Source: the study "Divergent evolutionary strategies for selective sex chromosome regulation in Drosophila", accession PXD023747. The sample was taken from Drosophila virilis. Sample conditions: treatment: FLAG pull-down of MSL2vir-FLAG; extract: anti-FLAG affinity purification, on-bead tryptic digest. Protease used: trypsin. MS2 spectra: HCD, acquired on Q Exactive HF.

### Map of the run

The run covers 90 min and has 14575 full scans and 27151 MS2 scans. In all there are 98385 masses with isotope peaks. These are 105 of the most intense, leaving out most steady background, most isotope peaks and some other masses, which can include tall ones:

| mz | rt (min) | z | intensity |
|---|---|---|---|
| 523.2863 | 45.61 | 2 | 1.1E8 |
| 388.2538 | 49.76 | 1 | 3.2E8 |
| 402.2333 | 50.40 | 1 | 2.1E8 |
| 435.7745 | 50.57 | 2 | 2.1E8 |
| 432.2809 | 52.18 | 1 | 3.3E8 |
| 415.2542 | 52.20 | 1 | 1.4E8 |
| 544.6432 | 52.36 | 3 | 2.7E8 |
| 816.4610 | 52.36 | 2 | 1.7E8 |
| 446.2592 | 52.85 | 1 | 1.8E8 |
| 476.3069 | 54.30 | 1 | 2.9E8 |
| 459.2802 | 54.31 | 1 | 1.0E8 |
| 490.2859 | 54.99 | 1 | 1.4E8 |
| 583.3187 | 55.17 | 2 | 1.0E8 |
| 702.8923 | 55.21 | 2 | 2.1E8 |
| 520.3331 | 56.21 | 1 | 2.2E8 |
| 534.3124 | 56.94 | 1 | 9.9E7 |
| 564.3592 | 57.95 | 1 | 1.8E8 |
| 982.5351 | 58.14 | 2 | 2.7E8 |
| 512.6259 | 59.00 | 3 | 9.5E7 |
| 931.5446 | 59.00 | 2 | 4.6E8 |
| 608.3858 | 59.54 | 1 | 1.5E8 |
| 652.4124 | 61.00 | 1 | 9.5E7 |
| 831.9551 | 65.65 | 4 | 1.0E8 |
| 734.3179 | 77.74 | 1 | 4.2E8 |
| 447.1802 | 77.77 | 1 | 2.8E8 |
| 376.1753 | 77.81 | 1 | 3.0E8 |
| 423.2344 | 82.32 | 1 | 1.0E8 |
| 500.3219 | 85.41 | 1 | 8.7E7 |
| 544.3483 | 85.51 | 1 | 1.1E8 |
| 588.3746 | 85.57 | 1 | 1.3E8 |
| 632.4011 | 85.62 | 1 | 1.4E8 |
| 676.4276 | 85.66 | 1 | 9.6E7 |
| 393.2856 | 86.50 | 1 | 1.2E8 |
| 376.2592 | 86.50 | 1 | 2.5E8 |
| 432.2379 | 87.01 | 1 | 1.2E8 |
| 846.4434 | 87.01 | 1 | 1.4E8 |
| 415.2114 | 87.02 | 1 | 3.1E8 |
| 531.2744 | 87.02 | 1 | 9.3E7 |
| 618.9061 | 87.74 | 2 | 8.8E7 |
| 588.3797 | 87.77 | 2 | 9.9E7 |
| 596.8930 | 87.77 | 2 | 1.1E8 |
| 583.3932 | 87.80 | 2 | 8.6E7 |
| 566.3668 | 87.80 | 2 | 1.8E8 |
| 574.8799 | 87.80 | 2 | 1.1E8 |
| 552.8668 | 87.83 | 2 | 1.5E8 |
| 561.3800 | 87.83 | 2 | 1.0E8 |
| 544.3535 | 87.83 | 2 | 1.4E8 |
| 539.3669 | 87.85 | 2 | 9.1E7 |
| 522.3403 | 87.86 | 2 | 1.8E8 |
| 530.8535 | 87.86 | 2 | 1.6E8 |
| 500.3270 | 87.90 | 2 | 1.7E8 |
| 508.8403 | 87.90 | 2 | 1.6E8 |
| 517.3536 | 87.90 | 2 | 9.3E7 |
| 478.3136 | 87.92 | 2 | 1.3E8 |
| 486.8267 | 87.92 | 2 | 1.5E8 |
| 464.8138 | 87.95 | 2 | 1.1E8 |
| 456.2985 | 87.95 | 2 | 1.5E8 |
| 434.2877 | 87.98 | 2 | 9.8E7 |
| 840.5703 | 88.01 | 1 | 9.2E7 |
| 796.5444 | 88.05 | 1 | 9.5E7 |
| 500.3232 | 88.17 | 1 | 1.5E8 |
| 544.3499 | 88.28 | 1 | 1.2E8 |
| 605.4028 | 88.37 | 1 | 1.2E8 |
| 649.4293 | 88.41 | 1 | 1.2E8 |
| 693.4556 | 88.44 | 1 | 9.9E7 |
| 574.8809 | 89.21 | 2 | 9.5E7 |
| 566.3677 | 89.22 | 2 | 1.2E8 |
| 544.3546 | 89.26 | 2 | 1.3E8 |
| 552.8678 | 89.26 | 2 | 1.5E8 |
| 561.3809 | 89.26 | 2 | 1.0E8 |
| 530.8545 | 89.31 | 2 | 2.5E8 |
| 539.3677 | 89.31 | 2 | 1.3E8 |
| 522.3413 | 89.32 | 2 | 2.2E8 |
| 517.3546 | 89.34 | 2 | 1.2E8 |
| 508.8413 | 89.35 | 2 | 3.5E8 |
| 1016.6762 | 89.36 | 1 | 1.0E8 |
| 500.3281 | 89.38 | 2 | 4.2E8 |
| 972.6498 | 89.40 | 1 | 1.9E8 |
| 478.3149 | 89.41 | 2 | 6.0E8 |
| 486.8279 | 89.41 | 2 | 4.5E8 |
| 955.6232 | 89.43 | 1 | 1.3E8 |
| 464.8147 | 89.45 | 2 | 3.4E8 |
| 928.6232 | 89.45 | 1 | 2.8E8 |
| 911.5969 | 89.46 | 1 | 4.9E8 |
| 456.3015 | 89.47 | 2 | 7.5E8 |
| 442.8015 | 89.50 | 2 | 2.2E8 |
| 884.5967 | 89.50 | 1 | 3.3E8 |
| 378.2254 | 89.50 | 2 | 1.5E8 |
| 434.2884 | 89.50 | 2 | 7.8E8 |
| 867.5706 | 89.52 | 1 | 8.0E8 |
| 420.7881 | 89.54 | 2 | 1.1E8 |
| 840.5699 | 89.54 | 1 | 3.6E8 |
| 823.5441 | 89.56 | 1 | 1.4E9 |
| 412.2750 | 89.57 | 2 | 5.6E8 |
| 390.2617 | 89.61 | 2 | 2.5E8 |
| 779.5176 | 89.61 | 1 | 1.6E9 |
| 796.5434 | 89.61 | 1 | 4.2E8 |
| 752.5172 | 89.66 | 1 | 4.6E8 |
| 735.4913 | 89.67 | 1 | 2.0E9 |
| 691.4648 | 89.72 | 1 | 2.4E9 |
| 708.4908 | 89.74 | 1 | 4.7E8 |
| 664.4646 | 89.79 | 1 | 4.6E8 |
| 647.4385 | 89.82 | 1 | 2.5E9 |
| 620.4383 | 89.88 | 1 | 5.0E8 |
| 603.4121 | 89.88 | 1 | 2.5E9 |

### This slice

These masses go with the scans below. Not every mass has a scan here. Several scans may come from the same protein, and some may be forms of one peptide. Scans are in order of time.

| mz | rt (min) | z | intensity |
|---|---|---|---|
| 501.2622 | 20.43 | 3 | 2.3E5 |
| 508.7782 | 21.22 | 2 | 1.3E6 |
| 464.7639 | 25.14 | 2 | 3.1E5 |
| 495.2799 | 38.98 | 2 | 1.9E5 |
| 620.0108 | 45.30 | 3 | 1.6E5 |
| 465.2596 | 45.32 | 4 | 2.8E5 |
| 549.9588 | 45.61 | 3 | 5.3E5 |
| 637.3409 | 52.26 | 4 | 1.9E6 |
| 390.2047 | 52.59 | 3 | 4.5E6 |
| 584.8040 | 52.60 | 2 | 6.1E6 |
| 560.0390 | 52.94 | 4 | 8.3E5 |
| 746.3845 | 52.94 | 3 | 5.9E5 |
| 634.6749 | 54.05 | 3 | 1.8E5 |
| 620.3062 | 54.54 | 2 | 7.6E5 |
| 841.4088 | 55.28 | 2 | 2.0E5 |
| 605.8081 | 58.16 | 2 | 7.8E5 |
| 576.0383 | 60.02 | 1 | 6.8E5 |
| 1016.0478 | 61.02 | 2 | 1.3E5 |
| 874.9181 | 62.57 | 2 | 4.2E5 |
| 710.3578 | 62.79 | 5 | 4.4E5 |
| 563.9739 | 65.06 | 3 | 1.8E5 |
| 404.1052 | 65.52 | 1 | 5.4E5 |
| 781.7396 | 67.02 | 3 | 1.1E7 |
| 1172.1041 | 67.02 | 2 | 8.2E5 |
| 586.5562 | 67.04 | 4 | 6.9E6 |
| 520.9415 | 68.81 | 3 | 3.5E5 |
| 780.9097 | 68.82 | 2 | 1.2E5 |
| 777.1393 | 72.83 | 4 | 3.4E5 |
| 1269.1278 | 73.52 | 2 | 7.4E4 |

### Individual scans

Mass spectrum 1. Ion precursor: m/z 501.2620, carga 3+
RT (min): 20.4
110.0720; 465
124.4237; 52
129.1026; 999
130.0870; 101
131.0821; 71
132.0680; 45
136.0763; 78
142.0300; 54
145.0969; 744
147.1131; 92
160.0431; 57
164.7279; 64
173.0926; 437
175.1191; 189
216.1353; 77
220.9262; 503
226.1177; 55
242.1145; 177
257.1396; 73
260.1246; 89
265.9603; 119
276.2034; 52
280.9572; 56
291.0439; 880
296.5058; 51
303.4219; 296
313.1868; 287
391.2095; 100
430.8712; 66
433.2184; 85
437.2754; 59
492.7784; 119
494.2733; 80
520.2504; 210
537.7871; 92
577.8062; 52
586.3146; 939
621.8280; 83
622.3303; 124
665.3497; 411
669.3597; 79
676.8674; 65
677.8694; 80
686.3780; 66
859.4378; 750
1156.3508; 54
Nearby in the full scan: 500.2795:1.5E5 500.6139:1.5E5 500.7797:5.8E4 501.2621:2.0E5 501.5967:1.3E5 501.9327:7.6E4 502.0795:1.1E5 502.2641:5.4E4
Peak labels:
175.1191  y1+
433.2184  y4+
520.2504  y5+
859.4378  y8+
494.2733  y9++
537.7871  y10++
586.3146  y11++
621.8280  y12++
665.3497  y13++
173.0926  b2+
260.1246  b3+
577.8062  y11-NH3++
242.1145  b3-H2O+
145.0969  a2+
216.1353  internal-SK
313.1868  internal-PSK
622.3303  y12++ isotope
Candidate: TASAPSKPNKSGNSR
Probability correct: 99%
From: Proteasomal ubiquitin receptor ADRM1 homolog (Dvir\GJ21528, A0A0Q9W2Z7)

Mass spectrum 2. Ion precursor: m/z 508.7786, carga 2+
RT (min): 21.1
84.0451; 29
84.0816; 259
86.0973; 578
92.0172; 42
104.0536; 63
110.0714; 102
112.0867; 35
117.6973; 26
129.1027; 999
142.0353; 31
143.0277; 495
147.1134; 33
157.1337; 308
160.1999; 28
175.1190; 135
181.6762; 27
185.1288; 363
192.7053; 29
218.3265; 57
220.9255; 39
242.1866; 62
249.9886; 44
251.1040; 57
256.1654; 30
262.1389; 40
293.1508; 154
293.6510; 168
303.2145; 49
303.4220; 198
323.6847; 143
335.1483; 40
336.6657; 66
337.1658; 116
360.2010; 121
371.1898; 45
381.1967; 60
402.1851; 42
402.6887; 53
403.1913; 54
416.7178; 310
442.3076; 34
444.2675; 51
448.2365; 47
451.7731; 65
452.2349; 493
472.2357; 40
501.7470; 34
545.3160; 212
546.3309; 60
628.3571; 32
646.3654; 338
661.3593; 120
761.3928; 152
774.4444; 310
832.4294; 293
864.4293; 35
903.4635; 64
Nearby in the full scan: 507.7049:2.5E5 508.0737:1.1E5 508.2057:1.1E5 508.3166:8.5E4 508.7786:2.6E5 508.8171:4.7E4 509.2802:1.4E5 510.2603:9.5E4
Peak labels:
175.1190  y1+
360.2010  y4+
545.3160  y6+
646.3654  y7+
323.6847  y7++
761.3928  y8+
381.1967  y8++
832.4294  y9+
416.7178  y9++
903.4635  y10+
452.2349  y10++
185.1288  b2+
256.1654  b3+
371.1898  b4+
472.2357  b5+
628.3571  y7-H2O+
157.1337  a2+
84.0816  imm K-NH3
86.0973  imm L/I
112.0867  imm R-NH3
Candidate: LAADTGKGGAR
Probability correct: 99%
From: ADP/ATP translocase (Dvir\GJ15782, B4M9X6)

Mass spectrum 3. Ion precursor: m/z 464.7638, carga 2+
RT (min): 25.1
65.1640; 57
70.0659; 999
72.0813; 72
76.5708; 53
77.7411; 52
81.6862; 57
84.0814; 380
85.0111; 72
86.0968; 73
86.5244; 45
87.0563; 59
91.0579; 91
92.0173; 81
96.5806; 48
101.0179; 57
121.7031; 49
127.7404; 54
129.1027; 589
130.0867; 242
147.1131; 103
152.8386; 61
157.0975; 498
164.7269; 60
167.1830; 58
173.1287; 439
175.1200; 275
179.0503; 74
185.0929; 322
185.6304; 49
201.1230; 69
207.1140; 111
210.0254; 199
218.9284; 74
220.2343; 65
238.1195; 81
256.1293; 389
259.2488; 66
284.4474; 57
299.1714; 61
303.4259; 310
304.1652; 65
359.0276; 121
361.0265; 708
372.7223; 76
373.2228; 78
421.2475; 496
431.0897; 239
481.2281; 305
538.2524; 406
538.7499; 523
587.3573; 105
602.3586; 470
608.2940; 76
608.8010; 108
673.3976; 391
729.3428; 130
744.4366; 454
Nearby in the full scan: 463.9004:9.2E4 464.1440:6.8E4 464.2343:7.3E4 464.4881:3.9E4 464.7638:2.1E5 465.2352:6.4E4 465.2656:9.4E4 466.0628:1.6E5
Peak labels:
175.1200  y1+
304.1652  y2+
602.3586  y5+
673.3976  y6+
744.4366  y7+
372.7223  y7++
421.2475  y8++
185.0929  b2+
256.1293  b3+
238.1195  b3-H2O+
157.0975  a2+
70.0659  imm P
84.0814  imm K-NH3
86.0968  imm L/I
Candidate: SPAAGLKER
Probability correct: 90%
From: Probable ribosome biogenesis protein RLP24 (Dvir\GJ23794, B4LXL1)

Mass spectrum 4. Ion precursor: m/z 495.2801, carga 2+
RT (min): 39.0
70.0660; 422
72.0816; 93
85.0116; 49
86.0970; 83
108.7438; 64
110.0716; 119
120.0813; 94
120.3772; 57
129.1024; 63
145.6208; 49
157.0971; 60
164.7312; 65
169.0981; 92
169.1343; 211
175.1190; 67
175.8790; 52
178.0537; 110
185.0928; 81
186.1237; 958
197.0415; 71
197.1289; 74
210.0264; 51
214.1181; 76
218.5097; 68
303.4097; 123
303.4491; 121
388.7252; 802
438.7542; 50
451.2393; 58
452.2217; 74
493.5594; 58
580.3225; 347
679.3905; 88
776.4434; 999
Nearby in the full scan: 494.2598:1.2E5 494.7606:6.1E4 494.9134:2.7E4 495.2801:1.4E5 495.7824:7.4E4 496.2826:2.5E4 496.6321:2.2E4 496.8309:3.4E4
Peak labels:
175.1190  y1+
452.2217  y3+
580.3225  y4+
679.3905  y5+
776.4434  y6+
388.7252  y6++
214.1181  b2+
186.1237  a2+
169.1343  internal-VP-CO
197.1289  internal-VP
70.0660  imm P
72.0816  imm V
Candidate: NVPVKYNR
Probability correct: 99%
From: Probable ribosome biogenesis protein RLP24 (Dvir\GJ23794, B4LXL1)

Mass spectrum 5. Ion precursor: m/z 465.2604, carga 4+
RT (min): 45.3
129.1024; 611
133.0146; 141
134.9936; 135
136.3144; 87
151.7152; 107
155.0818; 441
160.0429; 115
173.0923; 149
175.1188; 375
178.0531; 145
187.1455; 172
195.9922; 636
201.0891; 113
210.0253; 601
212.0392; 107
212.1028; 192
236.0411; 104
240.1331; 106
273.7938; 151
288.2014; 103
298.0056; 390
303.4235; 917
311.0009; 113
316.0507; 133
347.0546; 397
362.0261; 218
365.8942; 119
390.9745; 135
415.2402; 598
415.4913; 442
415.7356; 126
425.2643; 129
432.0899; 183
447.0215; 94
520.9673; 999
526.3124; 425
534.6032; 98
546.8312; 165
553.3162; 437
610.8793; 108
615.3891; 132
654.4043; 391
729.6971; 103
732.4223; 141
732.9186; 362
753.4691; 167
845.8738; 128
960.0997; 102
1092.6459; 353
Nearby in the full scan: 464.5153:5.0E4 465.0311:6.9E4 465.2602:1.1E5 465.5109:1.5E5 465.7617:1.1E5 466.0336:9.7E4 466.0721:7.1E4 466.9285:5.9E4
Peak labels:
175.1188  y1+
288.2014  y2+
425.2643  y3+
526.3124  y4+
654.4043  y5+
753.4691  y6+
1092.6459  y9+
546.8312  y9++
610.8793  y10++
732.4223  y12++
520.9673  y13+++
390.9745  y13++++
553.3162  y14+++
415.2402  y14++++
201.0891  b2+
173.0923  a2+
415.4913  y14++++ isotope
Candidate: EAPPNEKPEIVKTHLR
Probability correct: 99%
From: 40S ribosomal protein S15 (Dvir\GJ19970, B4LMF4)

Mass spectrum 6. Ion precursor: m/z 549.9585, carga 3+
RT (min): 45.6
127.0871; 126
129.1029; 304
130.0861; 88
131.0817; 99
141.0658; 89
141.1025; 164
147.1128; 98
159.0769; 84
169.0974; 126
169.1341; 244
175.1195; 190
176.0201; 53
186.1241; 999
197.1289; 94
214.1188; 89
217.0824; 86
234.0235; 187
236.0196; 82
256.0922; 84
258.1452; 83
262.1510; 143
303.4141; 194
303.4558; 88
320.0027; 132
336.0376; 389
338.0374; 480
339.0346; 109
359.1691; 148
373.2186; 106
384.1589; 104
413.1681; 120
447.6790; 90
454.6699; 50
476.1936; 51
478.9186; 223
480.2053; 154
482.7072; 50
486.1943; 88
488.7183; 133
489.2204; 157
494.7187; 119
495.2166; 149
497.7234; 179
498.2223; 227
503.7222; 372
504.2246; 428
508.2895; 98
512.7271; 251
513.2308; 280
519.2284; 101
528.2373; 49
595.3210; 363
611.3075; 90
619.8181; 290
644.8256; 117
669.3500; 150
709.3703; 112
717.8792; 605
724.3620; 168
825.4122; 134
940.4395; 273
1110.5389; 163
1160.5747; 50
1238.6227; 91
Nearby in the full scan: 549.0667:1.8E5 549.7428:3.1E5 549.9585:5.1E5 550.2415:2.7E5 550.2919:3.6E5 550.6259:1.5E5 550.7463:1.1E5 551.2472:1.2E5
Relative to scan 4, this peptide measures about 658.31 Da heavier. Shared peaks include scan 4's b2+. Shifted by that mass, divided by the ion's charge: that scan's y3+ to 1110.5389 (y8+ here), y4+ to 1238.6227 (y9+ here), y6++ to 717.8792 (y11++ here).
Peak labels:
147.1128  y1+
1110.5389  y8+
1238.6227  y9+
619.8181  y9++
669.3500  y10++
717.8792  y11++
478.9186  y11+++
214.1188  b2+
129.1029  y1-H2O+
130.0861  y1-NH3+
258.1452  y2-NH3+
611.3075  y9-NH3++
709.3703  y11-NH3++
186.1241  a2+
Candidate: NVPVKYNRDTWQK
Probability correct: 90%
From: Probable ribosome biogenesis protein RLP24 (Dvir\GJ23794, B4LXL1)

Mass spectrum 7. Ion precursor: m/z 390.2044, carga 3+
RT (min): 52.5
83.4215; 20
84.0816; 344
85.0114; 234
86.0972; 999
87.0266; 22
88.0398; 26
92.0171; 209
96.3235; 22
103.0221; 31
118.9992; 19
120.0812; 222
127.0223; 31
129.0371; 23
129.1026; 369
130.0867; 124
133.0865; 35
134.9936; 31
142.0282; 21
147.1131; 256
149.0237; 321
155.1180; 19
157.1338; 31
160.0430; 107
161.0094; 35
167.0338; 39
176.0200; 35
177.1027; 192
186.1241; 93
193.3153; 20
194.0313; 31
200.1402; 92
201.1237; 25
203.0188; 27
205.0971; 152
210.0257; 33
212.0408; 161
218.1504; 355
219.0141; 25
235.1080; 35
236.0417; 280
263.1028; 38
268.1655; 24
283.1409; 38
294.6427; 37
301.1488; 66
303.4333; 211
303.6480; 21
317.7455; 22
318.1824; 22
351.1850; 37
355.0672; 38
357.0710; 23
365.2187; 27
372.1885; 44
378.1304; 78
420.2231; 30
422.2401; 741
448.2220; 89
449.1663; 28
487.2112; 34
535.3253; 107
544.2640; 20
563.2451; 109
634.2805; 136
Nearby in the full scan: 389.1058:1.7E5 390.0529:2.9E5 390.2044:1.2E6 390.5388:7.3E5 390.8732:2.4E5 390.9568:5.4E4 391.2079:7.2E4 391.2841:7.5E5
Peak labels:
147.1131  y1+
218.1504  y2+
365.2187  y3+
422.2401  y4+
535.3253  y5+
268.1655  y5++
186.1241  b2+
301.1488  b3+
448.2220  b4+
563.2451  b5+
634.2805  b6+
129.1026  y1-H2O+
130.0867  y1-NH3+
200.1402  y2-H2O+
201.1237  y2-NH3+
283.1409  b3-H2O+
420.2231  a4+
177.1027  internal-GF-CO
205.0971  internal-GF
235.1080  internal-DF-CO
263.1028  internal-DF
318.1824  internal-IGF
378.1304  internal-DFD
449.1663  internal-DFDA
84.0816  imm K-NH3
86.0972  imm L/I
88.0398  imm D
120.0812  imm F
Candidate: GKDFDAIGFAK
Probability correct: 99%
From: ADP/ATP translocase (Dvir\GJ15782, B4M9X6)

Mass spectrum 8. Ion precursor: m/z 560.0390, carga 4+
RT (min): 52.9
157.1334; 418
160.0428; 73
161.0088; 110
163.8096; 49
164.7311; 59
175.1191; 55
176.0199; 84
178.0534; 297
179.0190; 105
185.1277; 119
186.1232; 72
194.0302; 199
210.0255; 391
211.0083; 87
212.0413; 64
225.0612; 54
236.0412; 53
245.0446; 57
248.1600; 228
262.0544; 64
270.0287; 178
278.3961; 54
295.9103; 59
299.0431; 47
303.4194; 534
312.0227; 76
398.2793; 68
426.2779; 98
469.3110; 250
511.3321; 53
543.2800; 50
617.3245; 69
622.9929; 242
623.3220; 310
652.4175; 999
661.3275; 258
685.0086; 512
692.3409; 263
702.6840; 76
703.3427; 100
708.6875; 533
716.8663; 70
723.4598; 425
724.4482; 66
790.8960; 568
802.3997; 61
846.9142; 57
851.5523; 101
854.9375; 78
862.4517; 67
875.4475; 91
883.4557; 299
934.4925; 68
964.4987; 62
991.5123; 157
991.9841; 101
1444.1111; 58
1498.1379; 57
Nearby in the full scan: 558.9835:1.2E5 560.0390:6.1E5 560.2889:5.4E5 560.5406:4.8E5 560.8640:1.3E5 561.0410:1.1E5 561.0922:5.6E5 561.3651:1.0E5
Peak labels:
248.1600  y2+
692.3409  y6+
862.4517  y8+
790.8960  y15++
854.9375  y16++
883.4557  y17++
622.9929  y18+++
661.3275  y19+++
685.0086  y20+++
708.6875  y21+++
185.1277  b2+
716.8663  b15++
157.1334  a2+
623.3220  y18+++ isotope
Candidate: LAADTGKGGAREFTGLGNC[+57.0215]LTK
Probability correct: 99%
From: ADP/ATP translocase (Dvir\GJ15782, B4M9X6)

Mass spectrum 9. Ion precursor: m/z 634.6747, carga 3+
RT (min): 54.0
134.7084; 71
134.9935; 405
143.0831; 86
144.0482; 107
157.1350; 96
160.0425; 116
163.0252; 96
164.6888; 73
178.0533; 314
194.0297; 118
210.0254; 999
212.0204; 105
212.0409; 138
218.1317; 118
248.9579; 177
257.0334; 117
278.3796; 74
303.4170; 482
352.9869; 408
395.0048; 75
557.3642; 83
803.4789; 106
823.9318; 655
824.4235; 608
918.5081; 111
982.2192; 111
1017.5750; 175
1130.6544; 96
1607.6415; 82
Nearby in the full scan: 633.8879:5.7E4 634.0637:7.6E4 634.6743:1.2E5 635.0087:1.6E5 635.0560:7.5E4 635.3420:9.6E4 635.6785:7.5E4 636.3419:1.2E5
Peak labels:
803.4789  y7+
918.5081  y8+
1017.5750  y9+
1130.6544  y10+
823.9318  y15++
143.0831  b2+
Candidate: AAIGGSWELVDSEGKVRK
Probability correct: 90%
From: Thioredoxin domain-containing protein (Dvir\GJ17274, B4LUA4)

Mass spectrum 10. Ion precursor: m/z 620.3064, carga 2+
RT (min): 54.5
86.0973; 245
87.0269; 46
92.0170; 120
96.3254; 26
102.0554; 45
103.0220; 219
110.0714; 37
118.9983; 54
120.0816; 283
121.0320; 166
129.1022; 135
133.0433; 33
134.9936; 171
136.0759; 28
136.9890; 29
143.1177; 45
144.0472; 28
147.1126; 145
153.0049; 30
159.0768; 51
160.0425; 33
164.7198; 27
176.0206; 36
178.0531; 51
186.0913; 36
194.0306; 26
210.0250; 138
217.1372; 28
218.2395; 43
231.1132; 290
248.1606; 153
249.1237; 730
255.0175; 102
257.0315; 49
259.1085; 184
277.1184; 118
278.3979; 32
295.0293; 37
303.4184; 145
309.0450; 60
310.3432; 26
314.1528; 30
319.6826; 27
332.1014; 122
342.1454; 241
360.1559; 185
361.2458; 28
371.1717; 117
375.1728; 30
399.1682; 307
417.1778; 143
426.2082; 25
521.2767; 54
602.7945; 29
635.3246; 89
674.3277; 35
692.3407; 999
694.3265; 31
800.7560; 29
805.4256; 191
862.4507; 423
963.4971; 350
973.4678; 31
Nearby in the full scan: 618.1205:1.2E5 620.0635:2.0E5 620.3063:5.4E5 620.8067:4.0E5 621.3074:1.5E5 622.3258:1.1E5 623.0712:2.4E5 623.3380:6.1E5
Relative to scan 8, the neutral mass is about 997.53 Da lighter. Recurring here: that scan's y2+, y6+ and y8+.
Peak labels:
147.1126  y1+
248.1606  y2+
361.2458  y3+
521.2767  y4+
635.3246  y5+
692.3407  y6+
805.4256  y7+
862.4507  y8+
963.4971  y9+
277.1184  b2+
129.1022  y1-H2O+
674.3277  y6-H2O+
259.1085  b2-H2O+
360.1559  b3-H2O+
417.1778  b4-H2O+
102.0554  a1+
249.1237  a2+
159.0768  internal-TG
332.1014  internal-GNC[+57.0215]
375.1728  internal-C[+57.0215]LT
86.0973  imm L/I
120.0816  imm F
133.0433  imm C(cam)
Candidate: EFTGLGNC[+57.0215]LTK
Probability correct: 99%
From: ADP/ATP translocase (Dvir\GJ15782, B4M9X6)

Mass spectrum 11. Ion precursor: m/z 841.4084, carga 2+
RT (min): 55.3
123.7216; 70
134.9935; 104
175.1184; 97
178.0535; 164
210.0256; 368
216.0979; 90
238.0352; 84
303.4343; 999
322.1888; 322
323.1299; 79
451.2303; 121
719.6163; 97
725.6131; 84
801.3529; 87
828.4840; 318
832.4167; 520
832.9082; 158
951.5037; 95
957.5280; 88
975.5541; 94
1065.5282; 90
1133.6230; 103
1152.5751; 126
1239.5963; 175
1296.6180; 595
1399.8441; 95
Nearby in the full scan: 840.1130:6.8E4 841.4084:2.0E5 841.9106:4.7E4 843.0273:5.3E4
Peak labels:
175.1184  y1+
322.1888  y2+
451.2303  y3+
951.5037  y8+
1065.5282  y9+
1152.5751  y10+
1239.5963  y11+
1296.6180  y12+
216.0979  b2+
801.3529  b9-NH3+
832.4167  parent-H2O++
832.9082  parent-NH3++
Candidate: QSGLGSSNSSNLVEFR
Probability correct: 99%
From: Proteasomal ubiquitin receptor ADRM1 homolog (Dvir\GJ21528, A0A0Q9W2Z7)

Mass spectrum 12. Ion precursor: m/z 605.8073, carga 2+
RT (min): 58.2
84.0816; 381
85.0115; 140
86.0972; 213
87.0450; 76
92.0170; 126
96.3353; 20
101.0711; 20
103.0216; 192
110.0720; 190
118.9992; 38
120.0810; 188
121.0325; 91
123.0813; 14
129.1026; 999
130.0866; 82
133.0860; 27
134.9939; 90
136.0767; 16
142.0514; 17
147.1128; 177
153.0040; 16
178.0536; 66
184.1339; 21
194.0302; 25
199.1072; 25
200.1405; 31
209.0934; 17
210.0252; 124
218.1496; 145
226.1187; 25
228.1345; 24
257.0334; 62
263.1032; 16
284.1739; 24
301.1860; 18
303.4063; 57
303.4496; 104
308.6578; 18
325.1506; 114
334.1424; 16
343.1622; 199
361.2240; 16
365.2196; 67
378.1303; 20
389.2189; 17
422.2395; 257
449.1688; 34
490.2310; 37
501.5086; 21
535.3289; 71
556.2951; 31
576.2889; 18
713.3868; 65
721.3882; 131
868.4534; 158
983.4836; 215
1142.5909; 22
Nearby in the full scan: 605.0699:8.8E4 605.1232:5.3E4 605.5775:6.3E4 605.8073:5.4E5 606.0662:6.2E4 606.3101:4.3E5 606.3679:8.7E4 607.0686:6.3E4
Against scan 7, the neutral mass is about 42.01 Da heavier. Shared peaks include scan 7's y1+, y2+, y3+, y4+ and y5+. Moved by the same mass: that scan's b2+ to 228.1345, b3+ to 343.1622, b4+ to 490.2310.
Peak labels:
147.1128  y1+
218.1496  y2+
365.2196  y3+
422.2395  y4+
535.3289  y5+
721.3882  y7+
868.4534  y8+
983.4836  y9+
556.2951  y10++
228.1345  b2+
343.1622  b3+
490.2310  b4+
129.1026  y1-H2O+
130.0866  y1-NH3+
325.1506  b3-H2O+
200.1405  a2+
334.1424  internal-FDA
378.1303  internal-DFD
389.2189  internal-AIGF
449.1688  internal-DFDA
84.0816  imm K-NH3
86.0972  imm L/I
120.0810  imm F
Candidate: [+42.0106]-GKDFDAIGFAK
Probability correct: 99%
From: ADP/ATP translocase (Dvir\GJ15782, B4M9X6)

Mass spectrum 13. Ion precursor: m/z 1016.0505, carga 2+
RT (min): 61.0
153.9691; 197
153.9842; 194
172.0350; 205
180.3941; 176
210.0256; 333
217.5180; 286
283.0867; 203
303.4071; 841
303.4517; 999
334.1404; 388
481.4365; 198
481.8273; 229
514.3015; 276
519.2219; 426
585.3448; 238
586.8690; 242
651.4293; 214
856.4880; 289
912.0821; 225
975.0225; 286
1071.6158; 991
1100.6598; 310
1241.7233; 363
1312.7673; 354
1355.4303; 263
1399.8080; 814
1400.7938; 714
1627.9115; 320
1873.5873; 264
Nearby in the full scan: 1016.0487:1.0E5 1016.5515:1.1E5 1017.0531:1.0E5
Peak labels:
514.3015  y4+
585.3448  y5+
856.4880  y8+
1071.6158  y10+
1241.7233  y12+
1312.7673  y13+
1399.8080  y14+
334.1404  b3+
519.2219  b6+
Candidate: DFAAGGISAAVSKTAVAPIER
Probability correct: 90%
From: ADP/ATP translocase (Dvir\GJ15782, B4M9X6)

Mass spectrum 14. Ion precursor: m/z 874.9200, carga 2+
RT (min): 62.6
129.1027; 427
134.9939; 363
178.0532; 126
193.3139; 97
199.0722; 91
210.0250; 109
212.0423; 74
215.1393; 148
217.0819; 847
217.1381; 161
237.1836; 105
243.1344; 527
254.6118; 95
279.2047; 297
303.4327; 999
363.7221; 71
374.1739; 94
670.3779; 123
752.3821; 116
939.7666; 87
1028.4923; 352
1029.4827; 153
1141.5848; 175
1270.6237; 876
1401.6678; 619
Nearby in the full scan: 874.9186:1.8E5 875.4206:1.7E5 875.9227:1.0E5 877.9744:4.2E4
Peak labels:
670.3779  b6+
1028.4923  b10+
1141.5848  b11+
1270.6237  b12+
1401.6678  b13+
217.0819  y2-H2O+
215.1393  internal-LE-CO
243.1344  internal-LE
374.1739  internal-LEM
Candidate: KLEEGLGEGDLEMLES
Probability correct: 90%
From: Probable ribosome biogenesis protein RLP24 (Dvir\GJ23794, B4LXL1)

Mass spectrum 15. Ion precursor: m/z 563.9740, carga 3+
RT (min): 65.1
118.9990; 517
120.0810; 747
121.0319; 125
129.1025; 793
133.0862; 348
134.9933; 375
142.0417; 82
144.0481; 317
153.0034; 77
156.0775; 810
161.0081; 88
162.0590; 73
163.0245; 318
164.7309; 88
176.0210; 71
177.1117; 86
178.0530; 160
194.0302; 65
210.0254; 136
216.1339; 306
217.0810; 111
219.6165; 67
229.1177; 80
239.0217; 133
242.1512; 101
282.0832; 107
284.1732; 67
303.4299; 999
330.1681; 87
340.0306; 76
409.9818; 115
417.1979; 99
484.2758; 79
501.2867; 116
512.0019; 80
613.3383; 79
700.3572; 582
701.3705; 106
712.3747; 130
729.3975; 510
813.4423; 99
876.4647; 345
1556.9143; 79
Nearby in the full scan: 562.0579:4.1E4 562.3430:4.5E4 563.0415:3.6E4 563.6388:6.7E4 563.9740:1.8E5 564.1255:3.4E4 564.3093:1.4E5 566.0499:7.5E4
Peak labels:
156.0775  y1+
284.1732  y2+
613.3383  y5+
700.3572  y6+
813.4423  y7+
501.2867  b4+
729.3975  b6+
876.4647  b7+
712.3747  b6-NH3+
330.1681  internal-LSE
417.1979  internal-SELS
120.0810  imm F
Candidate: KMLQLDFLSELSKH at M+1
Probability correct: 99%
From: Nucleolar complex protein 3 homolog (Dvir\GJ10246, B4M4F6)

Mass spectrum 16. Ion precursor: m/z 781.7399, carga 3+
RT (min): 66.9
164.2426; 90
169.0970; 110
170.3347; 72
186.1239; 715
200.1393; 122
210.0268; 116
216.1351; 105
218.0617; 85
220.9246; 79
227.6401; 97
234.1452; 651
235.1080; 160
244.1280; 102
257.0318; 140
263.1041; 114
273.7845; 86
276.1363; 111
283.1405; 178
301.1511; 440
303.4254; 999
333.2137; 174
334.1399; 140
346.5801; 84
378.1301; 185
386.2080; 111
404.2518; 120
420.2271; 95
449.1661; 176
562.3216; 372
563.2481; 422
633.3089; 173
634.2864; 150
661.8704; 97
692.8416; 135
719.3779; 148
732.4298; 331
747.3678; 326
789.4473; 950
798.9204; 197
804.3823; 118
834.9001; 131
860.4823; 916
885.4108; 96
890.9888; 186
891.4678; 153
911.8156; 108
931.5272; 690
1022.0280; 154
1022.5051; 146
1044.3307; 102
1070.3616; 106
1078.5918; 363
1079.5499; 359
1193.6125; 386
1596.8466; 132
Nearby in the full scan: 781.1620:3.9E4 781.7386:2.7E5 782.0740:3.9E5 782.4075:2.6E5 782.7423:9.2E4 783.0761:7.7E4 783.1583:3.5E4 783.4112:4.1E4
Compared with scan 7, the neutral mass is about 1174.61 Da heavier. The peaks in common include that scan's b2+, b3+, b5+ and b6+. Shifted by that mass: scan 7's y4+ to 1596.8466 (y17+ here).
Peak labels:
234.1452  y2+
333.2137  y3+
404.2518  y4+
562.3216  y6+
732.4298  y8+
789.4473  y9+
860.4823  y10+
931.5272  y11+
1078.5918  y12+
1193.6125  y13+
1596.8466  y17+
798.9204  y17++
890.9888  y19++
1022.0280  y21++
1079.5499  y22++
186.1239  b2+
301.1511  b3+
563.2481  b5+
634.2864  b6+
747.3678  b7+
804.3823  b8+
1022.5051  b10+
633.3089  b12++
834.9001  b17++
216.1351  y2-H2O+
169.0970  b2-NH3+
283.1405  b3-H2O+
719.3779  a7+
200.1393  internal-AK
235.1080  internal-DF-CO
244.1280  internal-KD
263.1041  internal-DF
276.1363  internal-GFA
334.1399  internal-FDA
378.1301  internal-DFD
449.1661  internal-DFDA
Candidate: GKDFDAIGFAKDFAAGGISAAVSK
Probability correct: 99%
From: ADP/ATP translocase (Dvir\GJ15782, B4M9X6)

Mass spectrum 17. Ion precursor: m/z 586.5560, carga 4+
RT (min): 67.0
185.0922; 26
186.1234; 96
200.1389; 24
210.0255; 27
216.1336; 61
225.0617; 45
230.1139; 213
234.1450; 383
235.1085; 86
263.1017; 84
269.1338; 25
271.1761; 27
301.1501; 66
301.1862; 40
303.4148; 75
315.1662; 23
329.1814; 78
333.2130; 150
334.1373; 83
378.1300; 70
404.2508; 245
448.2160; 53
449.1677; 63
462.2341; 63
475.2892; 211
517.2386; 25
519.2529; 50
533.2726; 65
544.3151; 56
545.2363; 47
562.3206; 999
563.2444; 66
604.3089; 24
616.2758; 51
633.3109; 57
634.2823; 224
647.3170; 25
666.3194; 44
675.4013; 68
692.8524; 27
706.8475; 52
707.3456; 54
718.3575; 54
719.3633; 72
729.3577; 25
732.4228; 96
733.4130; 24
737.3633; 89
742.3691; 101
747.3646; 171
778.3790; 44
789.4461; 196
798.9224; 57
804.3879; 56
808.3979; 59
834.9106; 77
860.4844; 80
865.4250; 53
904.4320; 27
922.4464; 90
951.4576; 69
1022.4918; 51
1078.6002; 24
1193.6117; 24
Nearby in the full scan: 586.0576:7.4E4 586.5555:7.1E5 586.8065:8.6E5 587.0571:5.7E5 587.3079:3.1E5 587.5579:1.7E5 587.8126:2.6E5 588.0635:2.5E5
The same neutral mass as scan 16, in a different charge state and at about the same time. Shared peaks include scan 16's y4+, y6+, y8+, y9+, y10+, y12+, y13+ and y17++.
Peak labels:
234.1450  y2+
333.2130  y3+
404.2508  y4+
475.2892  y5+
562.3206  y6+
675.4013  y7+
732.4228  y8+
789.4461  y9+
860.4844  y10+
1078.6002  y12+
1193.6117  y13+
798.9224  y17++
186.1234  b2+
301.1501  b3+
448.2160  b4+
563.2444  b5+
634.2823  b6+
747.3646  b7+
804.3879  b8+
951.4576  b9+
1022.4918  b10+
633.3109  b12++
706.8475  b13++
742.3691  b14++
834.9106  b17++
647.3170  b20+++
216.1336  y2-H2O+
544.3151  y6-H2O+
545.2363  b5-H2O+
616.2758  b6-H2O+
729.3577  b7-H2O+
200.1389  internal-AK
230.1139  internal-SAA
235.1085  internal-DF-CO
263.1017  internal-DF
315.1662  internal-AKD
329.1814  internal-GISA
334.1373  internal-FDA
378.1300  internal-DFD
449.1677  internal-DFDA
462.2341  internal-FAKD
707.3456  b13++ isotope
Candidate: GKDFDAIGFAKDFAAGGISAAVSK
Probability correct: 99%
From: ADP/ATP translocase (Dvir\GJ15782, B4M9X6)

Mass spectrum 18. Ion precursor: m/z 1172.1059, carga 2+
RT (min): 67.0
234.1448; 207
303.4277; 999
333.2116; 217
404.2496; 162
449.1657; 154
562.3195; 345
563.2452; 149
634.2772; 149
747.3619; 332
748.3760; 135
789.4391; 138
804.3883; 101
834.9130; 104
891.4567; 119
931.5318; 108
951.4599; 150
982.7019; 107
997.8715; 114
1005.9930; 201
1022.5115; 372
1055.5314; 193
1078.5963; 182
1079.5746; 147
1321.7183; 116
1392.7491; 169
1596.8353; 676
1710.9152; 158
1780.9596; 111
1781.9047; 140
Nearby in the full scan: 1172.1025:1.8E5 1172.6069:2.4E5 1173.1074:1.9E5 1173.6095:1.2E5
Same neutral mass as scan 16, at another charge and at about the same time. The peaks in common include that scan's y2+, y3+, y4+, y6+, y9+, y11+, y12+ and y17+.
Peak labels:
234.1448  y2+
333.2116  y3+
404.2496  y4+
562.3195  y6+
789.4391  y9+
931.5318  y11+
1078.5963  y12+
1321.7183  y14+
1392.7491  y15+
1596.8353  y17+
1780.9596  y19+
563.2452  b5+
634.2772  b6+
747.3619  b7+
804.3883  b8+
951.4599  b9+
1022.5115  b10+
834.9130  b17++
1781.9047  b18+
891.4567  b18++
1005.9930  b21++
1055.5314  b22++
449.1657  internal-DFDA
Candidate: GKDFDAIGFAKDFAAGGISAAVSK
Probability correct: 99%
From: ADP/ATP translocase (Dvir\GJ15782, B4M9X6)

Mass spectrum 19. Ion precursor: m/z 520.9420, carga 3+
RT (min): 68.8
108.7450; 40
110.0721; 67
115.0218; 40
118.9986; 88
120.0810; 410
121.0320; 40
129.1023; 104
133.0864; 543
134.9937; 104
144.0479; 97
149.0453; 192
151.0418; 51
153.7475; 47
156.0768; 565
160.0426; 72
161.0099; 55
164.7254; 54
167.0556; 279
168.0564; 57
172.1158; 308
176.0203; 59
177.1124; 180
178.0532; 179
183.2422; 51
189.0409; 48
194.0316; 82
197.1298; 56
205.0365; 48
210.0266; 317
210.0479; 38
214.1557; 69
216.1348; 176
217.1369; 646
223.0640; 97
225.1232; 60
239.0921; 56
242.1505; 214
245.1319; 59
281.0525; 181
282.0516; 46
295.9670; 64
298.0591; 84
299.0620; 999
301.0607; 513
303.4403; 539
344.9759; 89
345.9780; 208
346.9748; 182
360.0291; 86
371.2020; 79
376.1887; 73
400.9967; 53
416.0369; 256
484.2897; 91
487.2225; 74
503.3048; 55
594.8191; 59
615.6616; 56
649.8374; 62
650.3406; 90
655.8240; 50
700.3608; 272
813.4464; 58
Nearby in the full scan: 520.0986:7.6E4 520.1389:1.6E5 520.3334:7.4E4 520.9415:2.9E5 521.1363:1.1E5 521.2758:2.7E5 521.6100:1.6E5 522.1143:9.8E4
Peak labels:
156.0768  y1+
371.2020  y3+
484.2897  y4+
700.3608  y6+
813.4464  y7+
594.8191  y10++
245.1319  b2+
649.8374  y11-H2O++
650.3406  y11-NH3++
217.1369  a2+
376.1887  internal-LDF
110.0721  imm H
120.0810  imm F
Candidate: MLQLDFLSELSKH
Probability correct: 99%
From: Nucleolar complex protein 3 homolog (Dvir\GJ10246, B4M4F6)

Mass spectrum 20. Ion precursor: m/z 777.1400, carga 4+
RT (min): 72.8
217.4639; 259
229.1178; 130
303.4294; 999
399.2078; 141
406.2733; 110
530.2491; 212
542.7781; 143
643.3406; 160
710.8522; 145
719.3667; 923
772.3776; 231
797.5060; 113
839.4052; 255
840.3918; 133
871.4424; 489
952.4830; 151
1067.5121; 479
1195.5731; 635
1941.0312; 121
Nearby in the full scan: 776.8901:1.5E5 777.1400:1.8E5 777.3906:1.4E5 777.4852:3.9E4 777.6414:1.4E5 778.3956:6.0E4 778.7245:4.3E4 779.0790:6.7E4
Peak labels:
399.2078  y3+
530.2491  y4+
643.3406  y5+
772.3776  y6+
871.4424  y7+
719.3667  y12++
839.4052  b7+
952.4830  b8+
1067.5121  b9+
1195.5731  b10+
710.8522  y12-NH3++
229.1178  internal-DL
Candidate: FTYRGVDLDQLLDMPNNQLVELMHSR at M+1
Probability correct: 90%
From: 40S ribosomal protein S15 (Dvir\GJ19970, B4LMF4)

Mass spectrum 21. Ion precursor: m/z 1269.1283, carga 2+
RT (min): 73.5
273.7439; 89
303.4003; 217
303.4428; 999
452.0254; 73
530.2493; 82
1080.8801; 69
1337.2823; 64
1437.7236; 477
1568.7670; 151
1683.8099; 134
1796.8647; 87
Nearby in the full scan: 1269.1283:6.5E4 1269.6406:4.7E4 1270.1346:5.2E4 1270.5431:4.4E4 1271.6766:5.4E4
Peak labels:
530.2493  y4+
1437.7236  y12+
1568.7670  y13+
1683.8099  y14+
1796.8647  y15+
Candidate: GVDLDQLLDMPNNQLVELMHSR
Probability correct: 60%
Other candidates: another sequence or form, 40%
From: 40S ribosomal protein S15 (Dvir\GJ19970, B4LMF4), if the peptide is right

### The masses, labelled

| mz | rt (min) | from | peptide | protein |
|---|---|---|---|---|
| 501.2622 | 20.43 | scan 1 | TASAPSKPNKSGNSR | Proteasomal ubiquitin receptor ADRM1 homolog (A0A0Q9W2Z7) |
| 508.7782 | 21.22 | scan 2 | LAADTGKGGAR | ADP/ATP translocase (B4M9X6) |
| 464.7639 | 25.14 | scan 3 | SPAAGLKER | Probable ribosome biogenesis protein RLP24 (B4LXL1) |
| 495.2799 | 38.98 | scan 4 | NVPVKYNR | Probable ribosome biogenesis protein RLP24 (B4LXL1) |
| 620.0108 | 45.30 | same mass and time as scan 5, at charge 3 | EAPPNEKPEIVKTHLR | 40S ribosomal protein S15 (B4LMF4) |
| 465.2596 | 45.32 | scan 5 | EAPPNEKPEIVKTHLR | 40S ribosomal protein S15 (B4LMF4) |
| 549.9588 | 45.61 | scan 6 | NVPVKYNRDTWQK | Probable ribosome biogenesis protein RLP24 (B4LXL1) |
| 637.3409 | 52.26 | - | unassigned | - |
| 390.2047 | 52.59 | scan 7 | GKDFDAIGFAK | ADP/ATP translocase (B4M9X6) |
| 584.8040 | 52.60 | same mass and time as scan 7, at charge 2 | GKDFDAIGFAK | ADP/ATP translocase (B4M9X6) |
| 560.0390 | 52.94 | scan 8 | LAADTGKGGAREFTGLGNC[+57.0215]LTK | ADP/ATP translocase (B4M9X6) |
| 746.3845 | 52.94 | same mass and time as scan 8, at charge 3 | LAADTGKGGAREFTGLGNC[+57.0215]LTK | ADP/ATP translocase (B4M9X6) |
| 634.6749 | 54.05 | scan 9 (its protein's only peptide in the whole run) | AAIGGSWELVDSEGKVRK | Thioredoxin domain-containing protein (B4LUA4) (rests on one peptide) |
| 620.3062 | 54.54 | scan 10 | EFTGLGNC[+57.0215]LTK | ADP/ATP translocase (B4M9X6) |
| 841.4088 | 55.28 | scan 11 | QSGLGSSNSSNLVEFR | Proteasomal ubiquitin receptor ADRM1 homolog (A0A0Q9W2Z7) |
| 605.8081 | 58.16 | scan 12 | [+42.0106]-GKDFDAIGFAK | ADP/ATP translocase (B4M9X6) |
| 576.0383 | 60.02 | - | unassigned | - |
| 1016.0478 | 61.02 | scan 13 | DFAAGGISAAVSKTAVAPIER | ADP/ATP translocase (B4M9X6) |
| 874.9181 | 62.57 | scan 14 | KLEEGLGEGDLEMLES | Probable ribosome biogenesis protein RLP24 (B4LXL1) |
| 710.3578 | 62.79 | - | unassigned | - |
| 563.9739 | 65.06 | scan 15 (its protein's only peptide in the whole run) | KMLQLDFLSELSKH at M+1 | Nucleolar complex protein 3 homolog (B4M4F6) (rests on one peptide) |
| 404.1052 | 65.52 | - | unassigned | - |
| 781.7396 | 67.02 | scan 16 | GKDFDAIGFAKDFAAGGISAAVSK | ADP/ATP translocase (B4M9X6) |
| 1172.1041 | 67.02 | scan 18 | GKDFDAIGFAKDFAAGGISAAVSK | ADP/ATP translocase (B4M9X6) |
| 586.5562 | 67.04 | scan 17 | GKDFDAIGFAKDFAAGGISAAVSK | ADP/ATP translocase (B4M9X6) |
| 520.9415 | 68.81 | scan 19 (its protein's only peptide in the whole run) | MLQLDFLSELSKH | Nucleolar complex protein 3 homolog (B4M4F6) (rests on one peptide) |
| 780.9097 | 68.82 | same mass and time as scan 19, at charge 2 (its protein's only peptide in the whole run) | MLQLDFLSELSKH | Nucleolar complex protein 3 homolog (B4M4F6) (rests on one peptide) |
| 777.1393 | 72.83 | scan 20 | FTYRGVDLDQLLDMPNNQLVELMHSR at M+1 | 40S ribosomal protein S15 (B4LMF4) |
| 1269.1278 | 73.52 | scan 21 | GVDLDQLLDMPNNQLVELMHSR (uncertain) | 40S ribosomal protein S15 (B4LMF4), if the peptide is right |

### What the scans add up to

- Scans 1 and 11: 2 peptides of Proteasomal ubiquitin receptor ADRM1 homolog (Dvir\GJ21528, A0A0Q9W2Z7). These scans cover residues 5-20 and 208-222 of its 439 residues.
- Scans 2, 7, 8, 10, 12, 13, 16, 17 and 18: 6 peptides of ADP/ATP translocase (Dvir\GJ15782, B4M9X6). These scans cover residues 2-33 and 143-164 of its 299 residues.
- Scans 3, 4, 6 and 14: 4 peptides of Probable ribosome biogenesis protein RLP24 (Dvir\GJ23794, B4LXL1). These scans cover residues 76-88, 136-144 and 176-191 of its 191 residues.
- Scans 5 and 20: 2 peptides of 40S ribosomal protein S15 (Dvir\GJ19970, B4LMF4). These scans cover residues 18-43 and 69-84 of its 148 residues. Scan 21 may belong here too.
- Scans 15 and 19: 2 peptides of Nucleolar complex protein 3 homolog (Dvir\GJ10246, B4M4F6). These scans cover residues 812-825 of its 825 residues.